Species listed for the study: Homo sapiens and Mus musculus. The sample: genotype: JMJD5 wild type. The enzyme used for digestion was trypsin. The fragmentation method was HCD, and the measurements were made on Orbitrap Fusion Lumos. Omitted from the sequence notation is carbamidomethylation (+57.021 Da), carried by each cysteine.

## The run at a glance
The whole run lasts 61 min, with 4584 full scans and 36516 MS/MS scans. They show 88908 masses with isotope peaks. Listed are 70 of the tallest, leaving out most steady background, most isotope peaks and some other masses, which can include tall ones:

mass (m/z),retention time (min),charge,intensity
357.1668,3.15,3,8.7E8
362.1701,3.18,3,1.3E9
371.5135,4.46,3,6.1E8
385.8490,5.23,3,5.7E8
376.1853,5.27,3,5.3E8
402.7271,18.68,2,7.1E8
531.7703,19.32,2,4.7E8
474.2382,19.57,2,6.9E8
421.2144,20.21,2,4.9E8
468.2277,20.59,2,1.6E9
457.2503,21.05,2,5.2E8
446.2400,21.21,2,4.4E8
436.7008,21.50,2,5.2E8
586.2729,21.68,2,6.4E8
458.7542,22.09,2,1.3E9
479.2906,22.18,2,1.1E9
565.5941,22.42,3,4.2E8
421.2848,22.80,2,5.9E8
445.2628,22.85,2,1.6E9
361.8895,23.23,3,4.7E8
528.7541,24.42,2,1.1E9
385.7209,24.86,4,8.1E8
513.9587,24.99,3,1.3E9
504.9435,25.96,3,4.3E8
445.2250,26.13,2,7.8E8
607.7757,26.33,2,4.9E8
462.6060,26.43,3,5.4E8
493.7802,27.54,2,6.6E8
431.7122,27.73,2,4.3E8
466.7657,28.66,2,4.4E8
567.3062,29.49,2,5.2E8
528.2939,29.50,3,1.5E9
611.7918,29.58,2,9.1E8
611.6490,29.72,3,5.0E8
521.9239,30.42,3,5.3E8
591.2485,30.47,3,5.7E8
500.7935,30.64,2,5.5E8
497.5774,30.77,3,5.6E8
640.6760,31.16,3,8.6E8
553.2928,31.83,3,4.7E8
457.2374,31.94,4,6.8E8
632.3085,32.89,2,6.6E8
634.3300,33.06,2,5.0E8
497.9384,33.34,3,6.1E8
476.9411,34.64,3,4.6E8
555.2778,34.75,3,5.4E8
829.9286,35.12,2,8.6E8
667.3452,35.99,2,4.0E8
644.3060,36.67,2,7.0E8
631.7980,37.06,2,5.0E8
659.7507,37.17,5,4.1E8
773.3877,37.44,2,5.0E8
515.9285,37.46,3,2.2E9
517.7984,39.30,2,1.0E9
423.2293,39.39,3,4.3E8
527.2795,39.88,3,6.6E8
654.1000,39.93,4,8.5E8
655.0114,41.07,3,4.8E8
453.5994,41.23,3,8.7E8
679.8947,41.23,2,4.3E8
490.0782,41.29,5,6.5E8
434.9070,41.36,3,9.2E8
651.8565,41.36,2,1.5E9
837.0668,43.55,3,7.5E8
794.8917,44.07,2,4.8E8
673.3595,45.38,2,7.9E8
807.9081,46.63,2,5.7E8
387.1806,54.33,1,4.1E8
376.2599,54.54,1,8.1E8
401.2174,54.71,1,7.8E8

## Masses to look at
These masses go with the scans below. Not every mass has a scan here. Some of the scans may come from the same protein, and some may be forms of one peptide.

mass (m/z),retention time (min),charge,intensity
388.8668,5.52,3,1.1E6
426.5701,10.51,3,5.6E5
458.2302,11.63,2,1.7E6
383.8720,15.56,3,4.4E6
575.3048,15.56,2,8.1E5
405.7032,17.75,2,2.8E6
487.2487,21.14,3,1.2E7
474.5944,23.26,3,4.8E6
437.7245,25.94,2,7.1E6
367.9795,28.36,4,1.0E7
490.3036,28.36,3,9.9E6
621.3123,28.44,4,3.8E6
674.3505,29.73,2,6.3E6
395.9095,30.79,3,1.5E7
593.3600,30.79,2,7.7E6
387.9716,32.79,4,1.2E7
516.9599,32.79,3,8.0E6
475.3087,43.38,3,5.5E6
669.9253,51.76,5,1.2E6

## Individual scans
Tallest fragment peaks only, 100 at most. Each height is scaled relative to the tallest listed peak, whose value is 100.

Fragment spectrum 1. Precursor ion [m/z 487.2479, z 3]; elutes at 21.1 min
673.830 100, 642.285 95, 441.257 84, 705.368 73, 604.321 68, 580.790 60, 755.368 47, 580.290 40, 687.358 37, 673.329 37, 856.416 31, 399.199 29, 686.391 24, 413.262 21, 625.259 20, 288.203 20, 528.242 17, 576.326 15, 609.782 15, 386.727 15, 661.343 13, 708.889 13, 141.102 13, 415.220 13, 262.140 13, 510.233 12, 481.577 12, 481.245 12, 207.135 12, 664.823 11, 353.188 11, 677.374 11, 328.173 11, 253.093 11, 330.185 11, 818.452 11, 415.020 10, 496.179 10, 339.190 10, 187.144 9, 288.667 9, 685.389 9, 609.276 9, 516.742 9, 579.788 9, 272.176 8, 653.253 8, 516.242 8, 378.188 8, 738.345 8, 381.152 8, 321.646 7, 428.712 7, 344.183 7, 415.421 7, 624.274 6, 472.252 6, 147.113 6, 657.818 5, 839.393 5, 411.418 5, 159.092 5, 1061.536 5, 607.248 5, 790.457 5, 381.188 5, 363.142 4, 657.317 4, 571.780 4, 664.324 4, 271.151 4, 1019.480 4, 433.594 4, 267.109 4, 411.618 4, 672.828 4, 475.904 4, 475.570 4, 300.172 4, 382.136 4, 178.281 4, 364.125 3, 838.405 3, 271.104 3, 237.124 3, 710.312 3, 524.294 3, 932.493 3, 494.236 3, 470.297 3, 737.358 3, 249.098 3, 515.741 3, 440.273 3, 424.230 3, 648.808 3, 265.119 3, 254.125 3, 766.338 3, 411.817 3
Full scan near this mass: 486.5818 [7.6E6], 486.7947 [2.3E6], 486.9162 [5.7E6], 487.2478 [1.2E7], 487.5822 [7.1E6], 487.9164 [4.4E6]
ID: NRGIYTLNEHDK (prob. 0.99)
Assignments: y1 = 147.113, internal YT-CO = 237.124, internal EH-H2O = 249.098, internal HD = 253.093, b2-NH3 = 254.125, y2 = 262.140, internal YT = 265.119, internal EH = 267.109, b2 = 271.151, y5²⁺ = 321.646, b3 = 328.173, b6-H2O²⁺ = 344.183, b6²⁺ = 353.188, internal NEH-H2O = 363.142, internal EHD-H2O = 364.125, y6²⁺ = 378.188, internal NEH = 381.152, y3-H2O = 381.188, internal EHD = 382.136, y3 = 399.199, a4 = 413.262, b4-NH3 = 424.230, y7²⁺ = 428.712, b4 = 441.257, prec-H2O³⁺ = 481.245, prec-NH3³⁺ = 481.577, internal LNEH = 494.236, internal NEHD = 496.179, y4-H2O = 510.233, y4 = 528.242, a5 = 576.326, b5 = 604.321, y5-H2O = 624.274, y5-NH3 = 625.259, y5 = 642.285, b11-NH3²⁺ = 648.808, b11²⁺ = 657.317, b11²⁺ isotope = 657.818, a6 = 677.374, b6-H2O = 687.358, b6 = 705.368, y6-H2O = 737.358, y6-NH3 = 738.345, y6 = 755.368, a7 = 790.457, b7 = 818.452, y7-H2O = 838.405, y7-NH3 = 839.393, y7 = 856.416, b8 = 932.493, y8 = 1019.480, b9 = 1061.536

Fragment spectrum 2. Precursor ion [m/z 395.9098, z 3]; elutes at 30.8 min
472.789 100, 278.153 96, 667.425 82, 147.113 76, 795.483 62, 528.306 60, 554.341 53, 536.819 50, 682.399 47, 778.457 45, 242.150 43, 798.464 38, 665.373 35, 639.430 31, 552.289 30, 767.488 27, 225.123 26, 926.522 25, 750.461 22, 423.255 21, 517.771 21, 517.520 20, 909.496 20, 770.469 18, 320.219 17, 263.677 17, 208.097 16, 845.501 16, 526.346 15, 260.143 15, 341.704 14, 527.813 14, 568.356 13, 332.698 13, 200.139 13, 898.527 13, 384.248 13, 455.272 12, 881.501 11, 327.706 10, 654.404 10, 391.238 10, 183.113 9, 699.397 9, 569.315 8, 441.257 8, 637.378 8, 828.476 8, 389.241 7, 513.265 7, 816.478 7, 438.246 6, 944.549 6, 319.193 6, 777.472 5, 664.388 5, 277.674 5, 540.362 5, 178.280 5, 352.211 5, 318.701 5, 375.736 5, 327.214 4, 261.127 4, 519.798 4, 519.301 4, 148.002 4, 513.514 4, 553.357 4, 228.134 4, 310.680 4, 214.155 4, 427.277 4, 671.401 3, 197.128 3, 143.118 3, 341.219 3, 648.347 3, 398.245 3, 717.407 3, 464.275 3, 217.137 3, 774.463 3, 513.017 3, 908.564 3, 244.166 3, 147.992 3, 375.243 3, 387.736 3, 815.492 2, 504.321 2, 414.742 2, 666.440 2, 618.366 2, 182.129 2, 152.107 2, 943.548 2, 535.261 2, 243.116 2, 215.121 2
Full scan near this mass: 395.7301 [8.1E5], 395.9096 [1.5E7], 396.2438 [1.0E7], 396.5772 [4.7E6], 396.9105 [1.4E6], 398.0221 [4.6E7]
ID: LQVARNLIMK (prob. 0.99)
Assignments: y1 = 147.113, internal QV-CO = 200.139, a2 = 214.155, b2-NH3 = 225.123, internal QV = 228.134, b2 = 242.150, y2-H2O = 260.143, y2-NH3 = 261.127, y2 = 278.153, internal VAR = 327.214, b6-H2O²⁺ = 332.698, b3 = 341.219, b6²⁺ = 341.704, y6²⁺ = 387.736, b7-H2O²⁺ = 389.241, y3 = 391.238, b7²⁺ = 398.245, y7-NH3²⁺ = 414.742, y7²⁺ = 423.255, internal VARN = 441.257, internal QVAR = 455.272, y8-NH3²⁺ = 464.275, y8²⁺ = 472.789, y4 = 504.321, y9-NH3²⁺ = 528.306, y9²⁺ = 536.819, a5 = 540.362, b5 = 568.356, y5 = 618.366, a6 = 654.404, b6-H2O = 664.388, b6-NH3 = 665.373, b6 = 682.399, a7 = 767.488, y6 = 774.463, b7-H2O = 777.472, b7-NH3 = 778.457, b7 = 795.483, y7-NH3 = 828.476, y7 = 845.501, b8 = 908.564

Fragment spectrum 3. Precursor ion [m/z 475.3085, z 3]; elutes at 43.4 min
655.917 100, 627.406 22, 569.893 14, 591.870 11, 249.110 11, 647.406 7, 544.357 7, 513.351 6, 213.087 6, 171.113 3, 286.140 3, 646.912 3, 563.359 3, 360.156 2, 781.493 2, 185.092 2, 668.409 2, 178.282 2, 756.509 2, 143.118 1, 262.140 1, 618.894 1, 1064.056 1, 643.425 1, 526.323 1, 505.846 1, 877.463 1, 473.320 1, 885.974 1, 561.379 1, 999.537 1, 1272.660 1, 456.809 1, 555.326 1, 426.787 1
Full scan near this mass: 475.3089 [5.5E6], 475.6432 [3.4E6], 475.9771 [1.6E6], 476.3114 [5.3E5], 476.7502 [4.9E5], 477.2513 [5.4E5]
ID: IGDILRLVAGRIK (prob. 0.99)
Assignments: a2 = 143.118, b2 = 171.113, b3 = 286.140, y8²⁺ = 456.809, y4 = 473.320, y9²⁺ = 513.351, y5 = 544.357, y10-NH3²⁺ = 561.379, y10²⁺ = 569.893, y11-NH3²⁺ = 618.894, y11²⁺ = 627.406, y6 = 643.425, y12-H2O²⁺ = 646.912, y12-NH3²⁺ = 647.406, y12²⁺ = 655.917, b6 = 668.409, y7 = 756.509, b7 = 781.493

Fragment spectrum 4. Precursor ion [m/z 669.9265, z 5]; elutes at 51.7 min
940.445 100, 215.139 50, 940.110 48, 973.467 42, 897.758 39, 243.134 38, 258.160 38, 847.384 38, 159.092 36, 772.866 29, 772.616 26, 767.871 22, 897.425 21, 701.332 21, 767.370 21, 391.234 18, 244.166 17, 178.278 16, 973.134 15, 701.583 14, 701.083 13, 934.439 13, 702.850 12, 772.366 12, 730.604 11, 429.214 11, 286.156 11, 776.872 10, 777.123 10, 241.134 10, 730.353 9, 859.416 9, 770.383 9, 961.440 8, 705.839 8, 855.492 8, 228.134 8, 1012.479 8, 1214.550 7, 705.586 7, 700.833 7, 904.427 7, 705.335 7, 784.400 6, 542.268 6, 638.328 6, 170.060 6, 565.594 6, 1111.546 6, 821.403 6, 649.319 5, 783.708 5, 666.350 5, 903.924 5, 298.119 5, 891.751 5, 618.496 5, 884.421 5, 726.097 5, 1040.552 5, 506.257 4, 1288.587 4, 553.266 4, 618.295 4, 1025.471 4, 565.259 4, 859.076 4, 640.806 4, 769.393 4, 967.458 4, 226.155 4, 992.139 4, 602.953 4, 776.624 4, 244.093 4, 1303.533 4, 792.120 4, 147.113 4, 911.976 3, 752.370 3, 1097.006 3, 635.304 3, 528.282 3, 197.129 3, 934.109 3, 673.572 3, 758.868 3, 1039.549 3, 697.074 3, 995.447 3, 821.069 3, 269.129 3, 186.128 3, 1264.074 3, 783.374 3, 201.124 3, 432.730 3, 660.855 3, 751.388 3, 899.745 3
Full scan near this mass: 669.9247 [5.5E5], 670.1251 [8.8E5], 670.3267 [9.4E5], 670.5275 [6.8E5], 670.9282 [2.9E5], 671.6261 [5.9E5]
ID: LEWVQDNIRAAQDLCEEALRHYEDFPK (prob. 0.99)
Assignments: y1 = 147.113, immonium W = 159.092, a2 = 215.139, y2-H2O = 226.155, b2 = 243.134, y2 = 244.166, y3 = 391.234, b3 = 429.214, y4 = 506.257, b4 = 528.282, y13³⁺ = 565.259, y13³⁺ isotope = 565.594, y14³⁺ = 602.953, y5 = 635.304, y10²⁺ = 638.328, y11²⁺ = 702.850, y12²⁺ = 767.370, y12²⁺ isotope = 767.871, b13²⁺ = 770.383, y19³⁺ = 783.374, y19³⁺ isotope = 783.708, y20³⁺ = 821.069, y20³⁺ isotope = 821.403, y13²⁺ = 847.384, y21³⁺ = 859.076, y21³⁺ isotope = 859.416, y22³⁺ = 897.425, y22³⁺ isotope = 897.758, y14²⁺ = 903.924, y14²⁺ isotope = 904.427, y23³⁺ = 940.110, y23³⁺ isotope = 940.445, y15²⁺ = 961.440, y24³⁺ = 973.134, y24³⁺ isotope = 973.467, y16²⁺ = 1025.471

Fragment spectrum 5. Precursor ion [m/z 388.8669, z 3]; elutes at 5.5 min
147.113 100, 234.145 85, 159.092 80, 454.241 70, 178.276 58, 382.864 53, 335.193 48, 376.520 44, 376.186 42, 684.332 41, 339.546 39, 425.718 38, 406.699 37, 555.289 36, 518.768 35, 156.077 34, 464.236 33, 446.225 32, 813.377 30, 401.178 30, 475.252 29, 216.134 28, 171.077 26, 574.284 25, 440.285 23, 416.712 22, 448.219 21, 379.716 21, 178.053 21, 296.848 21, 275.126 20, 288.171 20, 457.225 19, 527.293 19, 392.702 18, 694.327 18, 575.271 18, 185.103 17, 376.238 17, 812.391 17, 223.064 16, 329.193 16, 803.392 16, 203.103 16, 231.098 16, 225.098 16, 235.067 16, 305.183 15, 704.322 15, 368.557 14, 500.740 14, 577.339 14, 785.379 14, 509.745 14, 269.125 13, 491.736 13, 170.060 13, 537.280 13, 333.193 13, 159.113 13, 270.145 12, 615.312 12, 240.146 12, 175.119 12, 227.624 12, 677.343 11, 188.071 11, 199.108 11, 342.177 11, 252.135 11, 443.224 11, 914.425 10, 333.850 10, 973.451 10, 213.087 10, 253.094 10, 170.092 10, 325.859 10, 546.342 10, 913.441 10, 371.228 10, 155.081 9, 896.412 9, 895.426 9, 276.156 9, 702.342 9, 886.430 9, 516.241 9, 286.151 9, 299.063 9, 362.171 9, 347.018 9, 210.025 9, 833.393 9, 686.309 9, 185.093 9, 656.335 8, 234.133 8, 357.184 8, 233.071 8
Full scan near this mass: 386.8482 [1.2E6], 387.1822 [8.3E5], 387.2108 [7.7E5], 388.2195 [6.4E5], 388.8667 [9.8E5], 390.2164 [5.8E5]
ID: QSVRTEETSK (prob. 0.99)
Assignments: y1 = 147.113, internal TE-CO = 203.103, internal TE-H2O = 213.087, y2-H2O = 216.134, b4-NH3²⁺ = 227.624, internal TE = 231.098, y2 = 234.145, y3 = 335.193, b6-H2O²⁺ = 342.177, prec-H2O³⁺ = 382.864, b7-H2O²⁺ = 406.699, y7-H2O²⁺ = 416.712, y7²⁺ = 425.718, y4-H2O = 446.225, b4-NH3 = 454.241, b8-H2O²⁺ = 457.225, y4 = 464.236, y8²⁺ = 475.252, b9-H2O²⁺ = 500.740, b9²⁺ = 509.745, internal RTEE = 516.241, y9²⁺ = 518.768, b5-NH3 = 555.289, y5-H2O = 575.271, b6-NH3 = 684.332, y6 = 694.327, b7-H2O = 812.391, b7-NH3 = 813.377, y7-NH3 = 833.393, b8-H2O = 913.441, b8-NH3 = 914.425

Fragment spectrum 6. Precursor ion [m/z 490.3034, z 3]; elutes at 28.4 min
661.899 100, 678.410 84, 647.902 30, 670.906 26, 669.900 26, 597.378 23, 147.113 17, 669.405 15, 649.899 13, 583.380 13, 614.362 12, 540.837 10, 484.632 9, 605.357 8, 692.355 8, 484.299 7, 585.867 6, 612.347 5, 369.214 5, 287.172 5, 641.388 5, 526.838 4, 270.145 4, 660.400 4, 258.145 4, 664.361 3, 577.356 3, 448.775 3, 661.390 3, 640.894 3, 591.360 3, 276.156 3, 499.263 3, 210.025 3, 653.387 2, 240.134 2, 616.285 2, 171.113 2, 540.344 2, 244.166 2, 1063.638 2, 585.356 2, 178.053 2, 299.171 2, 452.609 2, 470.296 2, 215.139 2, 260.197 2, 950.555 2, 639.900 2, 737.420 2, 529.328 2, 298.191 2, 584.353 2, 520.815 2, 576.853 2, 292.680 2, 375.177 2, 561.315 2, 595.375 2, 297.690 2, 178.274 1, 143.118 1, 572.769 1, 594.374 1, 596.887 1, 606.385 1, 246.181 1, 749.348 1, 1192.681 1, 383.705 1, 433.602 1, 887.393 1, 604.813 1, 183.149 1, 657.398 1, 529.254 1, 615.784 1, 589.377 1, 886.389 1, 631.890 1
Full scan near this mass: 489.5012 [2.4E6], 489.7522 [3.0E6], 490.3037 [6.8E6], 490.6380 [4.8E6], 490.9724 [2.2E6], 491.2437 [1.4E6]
ID: IGQLTRARAILEK (prob. 0.99)
Assignments: a2 = 143.118, y1 = 147.113, b2 = 171.113, internal LT = 215.139, y2-H2O = 258.145, y2 = 276.156, b3 = 299.171, y11³⁺ = 433.602, b8²⁺ = 448.775, y12³⁺ = 452.609, y8-NH3²⁺ = 470.296, b9²⁺ = 484.299, prec-NH3³⁺ = 484.632, y9-NH3²⁺ = 520.815, y9²⁺ = 529.328, b10²⁺ = 540.837, y10-NH3²⁺ = 577.356, y10²⁺ = 585.867, b11²⁺ = 597.378, y11-H2O²⁺ = 640.894, y11-NH3²⁺ = 641.388, y11²⁺ = 649.899, b12-NH3²⁺ = 653.387, b12²⁺ = 661.899, b6 = 669.405, y12-NH3²⁺ = 669.900, y12²⁺ = 678.410, b9-NH3 = 950.555, b10-NH3 = 1063.638

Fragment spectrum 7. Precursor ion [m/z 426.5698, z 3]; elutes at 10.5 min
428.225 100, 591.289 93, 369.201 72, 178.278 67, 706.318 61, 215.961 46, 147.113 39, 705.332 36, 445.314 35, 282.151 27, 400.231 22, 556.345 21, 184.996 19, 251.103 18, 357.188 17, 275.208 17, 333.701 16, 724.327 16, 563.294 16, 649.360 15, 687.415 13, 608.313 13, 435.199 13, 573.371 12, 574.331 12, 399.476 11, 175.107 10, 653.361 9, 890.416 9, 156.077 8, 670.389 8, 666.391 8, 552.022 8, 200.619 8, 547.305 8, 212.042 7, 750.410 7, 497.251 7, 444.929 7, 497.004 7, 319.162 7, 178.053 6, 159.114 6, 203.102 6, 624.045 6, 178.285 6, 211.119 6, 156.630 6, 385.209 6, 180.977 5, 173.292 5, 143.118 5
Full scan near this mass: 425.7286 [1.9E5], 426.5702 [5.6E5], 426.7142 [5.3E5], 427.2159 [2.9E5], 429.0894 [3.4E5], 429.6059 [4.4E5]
ID: AREAYNQGLKK (prob. 0.99)
Assignments: y1 = 147.113, b2-NH3 = 211.119, y2 = 275.208, b3 = 357.188, a4 = 400.231, b4 = 428.225, y4 = 445.314, y5-NH3 = 556.345, a5 = 563.294, y5 = 573.371, b5 = 591.289, y6-NH3 = 670.389, y6 = 687.415, b6 = 705.332, b8 = 890.416
Probably co-isolated: DYRVGDK/2 at m/z 426.71, with y3 = 319.162, b3 = 435.199, y5 = 574.331, b6 = 706.318

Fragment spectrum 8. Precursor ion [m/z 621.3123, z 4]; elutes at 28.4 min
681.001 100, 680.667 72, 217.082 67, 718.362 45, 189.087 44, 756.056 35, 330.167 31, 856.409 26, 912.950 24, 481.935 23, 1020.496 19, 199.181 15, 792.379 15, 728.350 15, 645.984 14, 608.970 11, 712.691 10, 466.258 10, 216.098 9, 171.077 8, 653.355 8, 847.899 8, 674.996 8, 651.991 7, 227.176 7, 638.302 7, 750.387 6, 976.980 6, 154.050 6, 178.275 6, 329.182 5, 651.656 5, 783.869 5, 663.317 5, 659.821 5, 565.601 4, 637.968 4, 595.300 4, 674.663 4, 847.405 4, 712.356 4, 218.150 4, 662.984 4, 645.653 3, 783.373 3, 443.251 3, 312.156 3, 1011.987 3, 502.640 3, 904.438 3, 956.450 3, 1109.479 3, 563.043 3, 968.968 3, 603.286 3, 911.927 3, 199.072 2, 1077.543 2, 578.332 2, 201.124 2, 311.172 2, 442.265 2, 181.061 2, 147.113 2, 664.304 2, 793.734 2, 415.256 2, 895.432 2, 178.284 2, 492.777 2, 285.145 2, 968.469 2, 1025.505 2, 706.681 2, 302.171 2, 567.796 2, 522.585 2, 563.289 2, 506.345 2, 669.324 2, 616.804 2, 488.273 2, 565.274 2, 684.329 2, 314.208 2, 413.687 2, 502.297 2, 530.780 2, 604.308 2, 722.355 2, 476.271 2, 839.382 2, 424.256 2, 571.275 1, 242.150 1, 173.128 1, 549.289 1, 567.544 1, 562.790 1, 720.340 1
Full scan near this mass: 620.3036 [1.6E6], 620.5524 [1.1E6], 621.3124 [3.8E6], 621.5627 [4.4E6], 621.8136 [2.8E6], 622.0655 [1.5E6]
ID: SELLSQLQQHEEESRAQRDAK (prob. 0.99)
Assignments: y1 = 147.113, a2 = 189.087, b2-H2O = 199.072, internal LL-CO = 199.181, y2-NH3 = 201.124, internal SQ = 216.098, b2 = 217.082, y2 = 218.150, internal LL = 227.176, internal QL = 242.150, a3 = 302.171, y8³⁺ = 311.172, b3-H2O = 312.156, internal LLS = 314.208, internal LSQ = 329.182, b3 = 330.167, a4 = 415.256, internal LLSQ = 442.265, b4 = 443.251, y8²⁺ = 466.258, y9²⁺ = 530.780, y14³⁺ = 571.275, y10²⁺ = 595.300, y15³⁺ = 608.970, prec-H2O⁴⁺ = 616.804, y16³⁺ = 651.656, y16³⁺ isotope = 651.991, y11²⁺ = 659.821, y17³⁺ = 680.667, y17³⁺ isotope = 681.001, y18³⁺ = 718.362, y12²⁺ = 728.350, y19³⁺ = 756.056, y13-H2O²⁺ = 783.373, y13-NH3²⁺ = 783.869, y13²⁺ = 792.379, y14-H2O²⁺ = 847.405, y14-NH3²⁺ = 847.899, y14²⁺ = 856.409, y15-NH3²⁺ = 904.438, y15²⁺ = 912.950, y16-NH3²⁺ = 968.469, y16-NH3²⁺ isotope = 968.968, y16²⁺ = 976.980, y17-NH3²⁺ = 1011.987, y17²⁺ = 1020.496

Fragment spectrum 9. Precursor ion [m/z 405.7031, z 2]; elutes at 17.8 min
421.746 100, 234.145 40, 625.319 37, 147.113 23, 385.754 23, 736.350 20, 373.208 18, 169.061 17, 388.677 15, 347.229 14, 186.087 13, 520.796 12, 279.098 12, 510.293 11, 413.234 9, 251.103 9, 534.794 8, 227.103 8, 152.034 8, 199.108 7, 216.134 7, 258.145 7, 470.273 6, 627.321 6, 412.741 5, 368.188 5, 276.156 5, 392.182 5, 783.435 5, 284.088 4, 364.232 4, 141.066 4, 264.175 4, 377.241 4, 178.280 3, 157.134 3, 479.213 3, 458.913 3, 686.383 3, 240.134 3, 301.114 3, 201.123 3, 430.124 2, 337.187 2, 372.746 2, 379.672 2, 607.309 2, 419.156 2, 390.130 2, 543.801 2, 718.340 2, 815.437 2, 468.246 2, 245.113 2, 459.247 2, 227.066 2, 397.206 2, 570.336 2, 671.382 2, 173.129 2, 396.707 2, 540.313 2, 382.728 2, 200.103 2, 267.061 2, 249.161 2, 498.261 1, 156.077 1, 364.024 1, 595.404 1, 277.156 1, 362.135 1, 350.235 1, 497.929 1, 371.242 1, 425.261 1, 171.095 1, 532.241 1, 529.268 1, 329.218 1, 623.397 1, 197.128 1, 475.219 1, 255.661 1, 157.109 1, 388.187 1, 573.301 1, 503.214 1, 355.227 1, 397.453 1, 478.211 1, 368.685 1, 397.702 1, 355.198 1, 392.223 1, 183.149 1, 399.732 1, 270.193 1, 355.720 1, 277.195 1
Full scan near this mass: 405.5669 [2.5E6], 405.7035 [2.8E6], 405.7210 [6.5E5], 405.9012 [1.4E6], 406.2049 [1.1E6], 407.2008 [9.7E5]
ID: GQDYLSK (prob. 0.98)
Assignments: y1 = 147.113, b2-NH3 = 169.061, b2 = 186.087, y2-H2O = 216.134, y2 = 234.145, b3-NH3 = 284.088, b3 = 301.114, y3-H2O = 329.218, y3 = 347.229, y6-H2O²⁺ = 368.188, internal DYL = 392.182, internal DYLS = 479.213, y4 = 510.293, y5-H2O = 607.309, y5 = 625.319, y6-NH3 = 736.350

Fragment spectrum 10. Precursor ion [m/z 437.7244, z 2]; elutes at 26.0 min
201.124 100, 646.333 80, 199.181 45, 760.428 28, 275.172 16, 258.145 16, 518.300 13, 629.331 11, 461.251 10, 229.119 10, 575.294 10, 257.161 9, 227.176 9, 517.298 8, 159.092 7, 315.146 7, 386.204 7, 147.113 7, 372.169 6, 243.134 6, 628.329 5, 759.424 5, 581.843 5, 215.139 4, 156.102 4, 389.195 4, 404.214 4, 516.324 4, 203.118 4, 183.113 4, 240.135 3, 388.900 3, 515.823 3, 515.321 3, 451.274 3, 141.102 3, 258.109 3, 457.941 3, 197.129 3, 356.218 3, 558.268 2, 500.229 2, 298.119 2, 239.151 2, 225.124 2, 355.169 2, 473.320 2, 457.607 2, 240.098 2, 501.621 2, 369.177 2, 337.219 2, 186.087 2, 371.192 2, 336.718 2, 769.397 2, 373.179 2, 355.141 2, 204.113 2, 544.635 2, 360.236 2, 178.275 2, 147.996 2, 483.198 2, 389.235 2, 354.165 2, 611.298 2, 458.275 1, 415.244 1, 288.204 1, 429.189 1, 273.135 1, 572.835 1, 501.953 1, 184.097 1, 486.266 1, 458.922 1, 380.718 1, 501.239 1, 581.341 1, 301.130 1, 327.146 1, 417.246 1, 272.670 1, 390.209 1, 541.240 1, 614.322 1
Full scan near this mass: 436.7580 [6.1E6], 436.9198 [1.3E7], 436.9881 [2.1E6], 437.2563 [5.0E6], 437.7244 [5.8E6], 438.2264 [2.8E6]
ID: DIANWQK (prob. 0.99)
Assignments: y1 = 147.113, immonium W = 159.092, internal AN = 186.087, a2 = 201.124, b2 = 229.119, y2-H2O = 257.161, y2-NH3 = 258.145, internal NW-CO = 273.135, y2 = 275.172, internal NW = 301.130, internal WQ = 315.146, internal ANW = 372.169, internal NWQ = 429.189, y3 = 461.251, internal ANWQ = 500.229, y4-NH3 = 558.268, y4 = 575.294, y5 = 646.333

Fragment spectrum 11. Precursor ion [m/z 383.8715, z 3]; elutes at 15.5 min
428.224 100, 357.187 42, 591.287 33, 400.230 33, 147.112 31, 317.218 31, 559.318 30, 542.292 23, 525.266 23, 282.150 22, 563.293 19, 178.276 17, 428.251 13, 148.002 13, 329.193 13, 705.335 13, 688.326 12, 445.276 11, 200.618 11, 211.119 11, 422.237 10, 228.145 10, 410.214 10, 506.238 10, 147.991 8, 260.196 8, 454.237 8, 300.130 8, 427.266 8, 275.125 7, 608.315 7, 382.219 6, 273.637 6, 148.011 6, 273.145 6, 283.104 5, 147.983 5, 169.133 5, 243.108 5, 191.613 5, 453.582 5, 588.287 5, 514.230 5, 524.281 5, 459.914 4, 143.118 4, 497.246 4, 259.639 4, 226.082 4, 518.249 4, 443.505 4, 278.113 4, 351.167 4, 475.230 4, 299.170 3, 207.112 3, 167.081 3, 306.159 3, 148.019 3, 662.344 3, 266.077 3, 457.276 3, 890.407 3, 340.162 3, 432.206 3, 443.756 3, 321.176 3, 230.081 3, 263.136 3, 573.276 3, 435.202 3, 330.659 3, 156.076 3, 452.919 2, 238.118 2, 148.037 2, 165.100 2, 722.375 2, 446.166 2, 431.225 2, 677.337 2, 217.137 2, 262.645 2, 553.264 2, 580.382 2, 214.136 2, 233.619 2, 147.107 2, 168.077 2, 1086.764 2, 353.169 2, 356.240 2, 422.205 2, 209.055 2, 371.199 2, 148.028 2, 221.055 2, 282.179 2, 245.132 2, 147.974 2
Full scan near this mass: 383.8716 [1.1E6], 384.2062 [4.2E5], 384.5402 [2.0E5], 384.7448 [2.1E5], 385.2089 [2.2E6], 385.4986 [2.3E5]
Compared with scan 7, the neutral mass is about 128.09 Da lighter. The peaks in common include scan 7's b3, b4, b5, b6, b8 and y1. Shifted by that mass: scan 7's y4 to 317.218 (y3 here), y5 to 445.276 (y4 here), y6 to 559.318 (y5 here).
ID: AREAYNQGLK (prob. 0.99)
Assignments: y1 = 147.112, b2-NH3 = 211.119, b2 = 228.145, internal NQ = 243.108, y2 = 260.196, internal YN = 278.113, internal QGL = 299.170, internal NQG = 300.130, y3 = 317.218, a3 = 329.193, b3-NH3 = 340.162, b6²⁺ = 353.169, b3 = 357.187, a4 = 400.230, b4-H2O = 410.214, y4-H2O = 427.266, b4 = 428.224, y4-NH3 = 428.251, y4 = 445.276, y5-NH3 = 542.292, y5 = 559.318, a5 = 563.293, b5-H2O = 573.276, b5 = 591.287, a6 = 677.337, b6 = 705.335, y6 = 722.375, b8 = 890.407

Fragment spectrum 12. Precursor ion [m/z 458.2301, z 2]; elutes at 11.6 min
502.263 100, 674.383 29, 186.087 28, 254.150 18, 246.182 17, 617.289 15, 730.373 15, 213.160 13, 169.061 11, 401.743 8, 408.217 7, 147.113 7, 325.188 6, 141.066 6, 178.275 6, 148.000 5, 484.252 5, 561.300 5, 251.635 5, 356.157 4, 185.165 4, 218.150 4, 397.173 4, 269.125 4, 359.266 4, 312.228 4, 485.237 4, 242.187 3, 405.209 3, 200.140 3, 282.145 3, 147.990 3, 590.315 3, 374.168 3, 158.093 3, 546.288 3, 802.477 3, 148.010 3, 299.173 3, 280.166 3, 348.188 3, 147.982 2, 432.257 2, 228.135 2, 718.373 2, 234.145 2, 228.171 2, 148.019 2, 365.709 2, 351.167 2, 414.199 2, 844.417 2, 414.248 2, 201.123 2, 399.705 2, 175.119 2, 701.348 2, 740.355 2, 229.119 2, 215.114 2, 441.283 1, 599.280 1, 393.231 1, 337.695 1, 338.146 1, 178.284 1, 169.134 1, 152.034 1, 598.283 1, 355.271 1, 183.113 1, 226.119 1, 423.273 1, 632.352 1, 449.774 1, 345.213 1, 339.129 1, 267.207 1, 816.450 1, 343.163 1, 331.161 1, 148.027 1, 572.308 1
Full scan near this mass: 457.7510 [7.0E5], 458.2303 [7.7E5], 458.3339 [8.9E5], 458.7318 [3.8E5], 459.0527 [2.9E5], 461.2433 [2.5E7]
ID: ANLDPGNSK (prob. 0.99)
Assignments: y1 = 147.113, a2 = 158.093, b2-NH3 = 169.061, b2 = 186.087, internal NL-CO = 200.140, internal LD-CO = 201.123, internal NL = 228.135, internal LD = 229.119, y2 = 234.145, y5²⁺ = 251.635, internal PGN = 269.125, b3-NH3 = 282.145, b3 = 299.173, y3-NH3 = 331.161, internal NLD = 343.163, y3 = 348.188, internal PGNS = 356.157, b4-NH3 = 397.173, y4 = 405.209, b4 = 414.199, y5-H2O = 484.252, y5-NH3 = 485.237, y5 = 502.263, y6-H2O = 599.280, y6 = 617.289, y7 = 730.373, y8 = 844.417

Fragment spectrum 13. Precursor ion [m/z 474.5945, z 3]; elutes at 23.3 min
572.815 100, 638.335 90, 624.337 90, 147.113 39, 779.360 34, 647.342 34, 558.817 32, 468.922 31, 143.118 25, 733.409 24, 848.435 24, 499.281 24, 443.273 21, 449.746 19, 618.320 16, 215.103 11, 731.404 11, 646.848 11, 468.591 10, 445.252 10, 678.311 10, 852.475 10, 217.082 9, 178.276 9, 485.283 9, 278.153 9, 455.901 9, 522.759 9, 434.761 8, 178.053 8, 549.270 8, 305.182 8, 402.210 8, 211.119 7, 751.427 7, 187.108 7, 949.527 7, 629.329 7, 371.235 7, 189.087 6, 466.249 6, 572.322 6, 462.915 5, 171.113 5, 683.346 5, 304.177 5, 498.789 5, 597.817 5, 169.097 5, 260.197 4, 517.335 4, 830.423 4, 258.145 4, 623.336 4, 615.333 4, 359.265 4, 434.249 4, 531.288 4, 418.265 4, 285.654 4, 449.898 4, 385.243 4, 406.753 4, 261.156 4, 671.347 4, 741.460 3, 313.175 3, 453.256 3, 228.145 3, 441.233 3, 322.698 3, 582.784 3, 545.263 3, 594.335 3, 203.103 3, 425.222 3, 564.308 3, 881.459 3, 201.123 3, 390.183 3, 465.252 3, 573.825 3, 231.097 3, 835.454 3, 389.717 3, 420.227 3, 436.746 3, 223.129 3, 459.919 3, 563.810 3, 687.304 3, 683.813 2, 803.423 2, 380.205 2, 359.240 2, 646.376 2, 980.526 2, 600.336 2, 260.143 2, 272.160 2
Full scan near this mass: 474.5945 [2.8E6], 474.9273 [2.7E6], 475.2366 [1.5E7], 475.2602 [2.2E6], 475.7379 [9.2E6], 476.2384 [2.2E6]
ID: ARSSAPTARVFMK (prob. 0.99)
Assignments: y1 = 147.113, b2-NH3 = 211.119, b2 = 228.145, y2-H2O = 260.143, y2 = 278.153, b6²⁺ = 285.654, b4 = 402.210, y3 = 425.222, b9-NH3²⁺ = 441.233, b9²⁺ = 449.746, prec-H2O³⁺ = 468.591, prec-NH3³⁺ = 468.922, b10²⁺ = 499.281, b11-H2O²⁺ = 563.810, b11-H2O²⁺ isotope = 564.308, b11²⁺ = 572.815, y11²⁺ = 597.817, b12-H2O²⁺ = 629.329, b12²⁺ = 638.335, b7 = 671.347, y6 = 751.427, y7-NH3 = 835.454, y7 = 852.475, b9-NH3 = 881.459, y8 = 949.527, b10-NH3 = 980.526

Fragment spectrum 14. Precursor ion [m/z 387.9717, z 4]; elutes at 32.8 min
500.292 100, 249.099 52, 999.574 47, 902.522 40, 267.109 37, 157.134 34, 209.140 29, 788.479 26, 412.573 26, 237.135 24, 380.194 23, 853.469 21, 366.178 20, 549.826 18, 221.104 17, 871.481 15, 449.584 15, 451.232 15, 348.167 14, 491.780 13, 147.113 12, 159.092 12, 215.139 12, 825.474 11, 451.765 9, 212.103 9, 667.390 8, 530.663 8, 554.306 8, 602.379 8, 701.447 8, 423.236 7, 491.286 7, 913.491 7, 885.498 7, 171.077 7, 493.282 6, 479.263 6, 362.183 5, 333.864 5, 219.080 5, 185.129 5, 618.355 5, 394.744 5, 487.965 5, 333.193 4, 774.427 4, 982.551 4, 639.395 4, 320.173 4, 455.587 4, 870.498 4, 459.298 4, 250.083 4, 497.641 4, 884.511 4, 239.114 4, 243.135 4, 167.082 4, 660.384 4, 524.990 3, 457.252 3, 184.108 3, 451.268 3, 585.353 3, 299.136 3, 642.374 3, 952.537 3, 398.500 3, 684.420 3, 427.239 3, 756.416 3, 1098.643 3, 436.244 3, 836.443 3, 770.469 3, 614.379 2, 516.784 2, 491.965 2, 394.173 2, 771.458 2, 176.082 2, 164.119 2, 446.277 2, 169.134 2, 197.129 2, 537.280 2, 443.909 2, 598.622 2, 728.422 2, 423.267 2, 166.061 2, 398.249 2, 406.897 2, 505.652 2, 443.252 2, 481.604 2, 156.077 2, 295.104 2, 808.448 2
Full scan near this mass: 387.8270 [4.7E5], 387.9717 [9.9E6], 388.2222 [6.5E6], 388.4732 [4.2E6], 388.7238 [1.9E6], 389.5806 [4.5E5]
ID: ALEHVPNSVRLWK (prob. 0.99)
Assignments: y1 = 147.113, a2 = 157.134, immonium W = 159.092, internal VP-CO = 169.134, internal PN-CO = 184.108, b2 = 185.129, internal VP = 197.129, internal HV-CO = 209.140, internal PN = 212.103, internal LE-CO = 215.139, internal HV = 237.135, internal EH-CO = 239.114, internal LE = 243.135, internal EH-H2O = 249.099, internal EH = 267.109, internal PNS = 299.136, y2 = 333.193, y8³⁺ = 333.864, internal EHV-H2O = 348.167, internal LEH-H2O = 362.183, internal EHV = 366.178, internal LEH = 380.194, y6²⁺ = 394.744, y10³⁺ = 412.573, a4 = 423.236, y7-NH3²⁺ = 443.252, y3 = 446.277, b4 = 451.232, y7²⁺ = 451.765, y11³⁺ = 455.587, internal NSVR = 457.252, internal LEHV = 479.263, y8-H2O²⁺ = 491.286, y8-NH3²⁺ = 491.780, y12³⁺ = 493.282, y8²⁺ = 500.292, y9²⁺ = 549.826, internal PNSVR = 554.306, y4-NH3 = 585.353, y4 = 602.379, y10²⁺ = 618.355, internal PNSVRL = 667.390, y5-NH3 = 684.420, y5 = 701.447, y6-H2O = 770.469, y6-NH3 = 771.458, y6 = 788.479, y7-H2O = 884.511, y7-NH3 = 885.498, y7 = 902.522, y8-NH3 = 982.551, y8 = 999.574, y9 = 1098.643

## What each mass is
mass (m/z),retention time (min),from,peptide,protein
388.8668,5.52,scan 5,QSVRTEETSK,MRPS31
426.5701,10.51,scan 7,AREAYNQGLKK,PRPF6
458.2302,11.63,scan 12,ANLDPGNSK,FAM83B
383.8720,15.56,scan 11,AREAYNQGLK,PRPF6
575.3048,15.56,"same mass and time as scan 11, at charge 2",AREAYNQGLK,PRPF6
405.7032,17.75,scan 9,GQDYLSK,FAM83B
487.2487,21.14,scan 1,NRGIYTLNEHDK,FAM83B
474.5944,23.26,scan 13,ARSSAPTARVFMK,PRPF6
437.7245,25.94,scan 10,DIANWQK,PRPF6
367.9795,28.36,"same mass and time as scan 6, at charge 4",IGQLTRARAILEK,PRPF6
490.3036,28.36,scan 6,IGQLTRARAILEK,PRPF6
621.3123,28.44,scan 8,SELLSQLQQHEEESRAQRDAK,MRPS31
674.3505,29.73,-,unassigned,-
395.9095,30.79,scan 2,LQVARNLIMK,PRPF6
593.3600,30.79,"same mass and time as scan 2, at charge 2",LQVARNLIMK,PRPF6
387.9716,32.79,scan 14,ALEHVPNSVRLWK,PRPF6
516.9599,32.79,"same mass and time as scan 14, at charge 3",ALEHVPNSVRLWK,PRPF6
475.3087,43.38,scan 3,IGDILRLVAGRIK,PRPF6
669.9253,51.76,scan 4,LEWVQDNIRAAQDLCEEALRHYEDFPK,PRPF6

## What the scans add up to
- Scans 1, 9 and 12: 3 peptides of Protein FAM83B (FAM83B, Q5T0W9). These scans cover residues 212-218, 339-350 and 673-681 of its 1011 residues.
- Scans 2, 3, 4, 6, 7, 10, 11, 13 and 14: 9 peptides of Pre-mRNA-processing factor 6 (PRPF6, O94906). These scans cover residues 325-334, 396-408, 668-680, 684-710, 728-738, 756-768, 918-924 and 926-938 of its 941 residues.
- Scans 5 and 8: 2 peptides of Small ribosomal subunit protein mS31 (MRPS31, Q92665). These scans cover residues 73-82 and 175-195 of its 395 residues.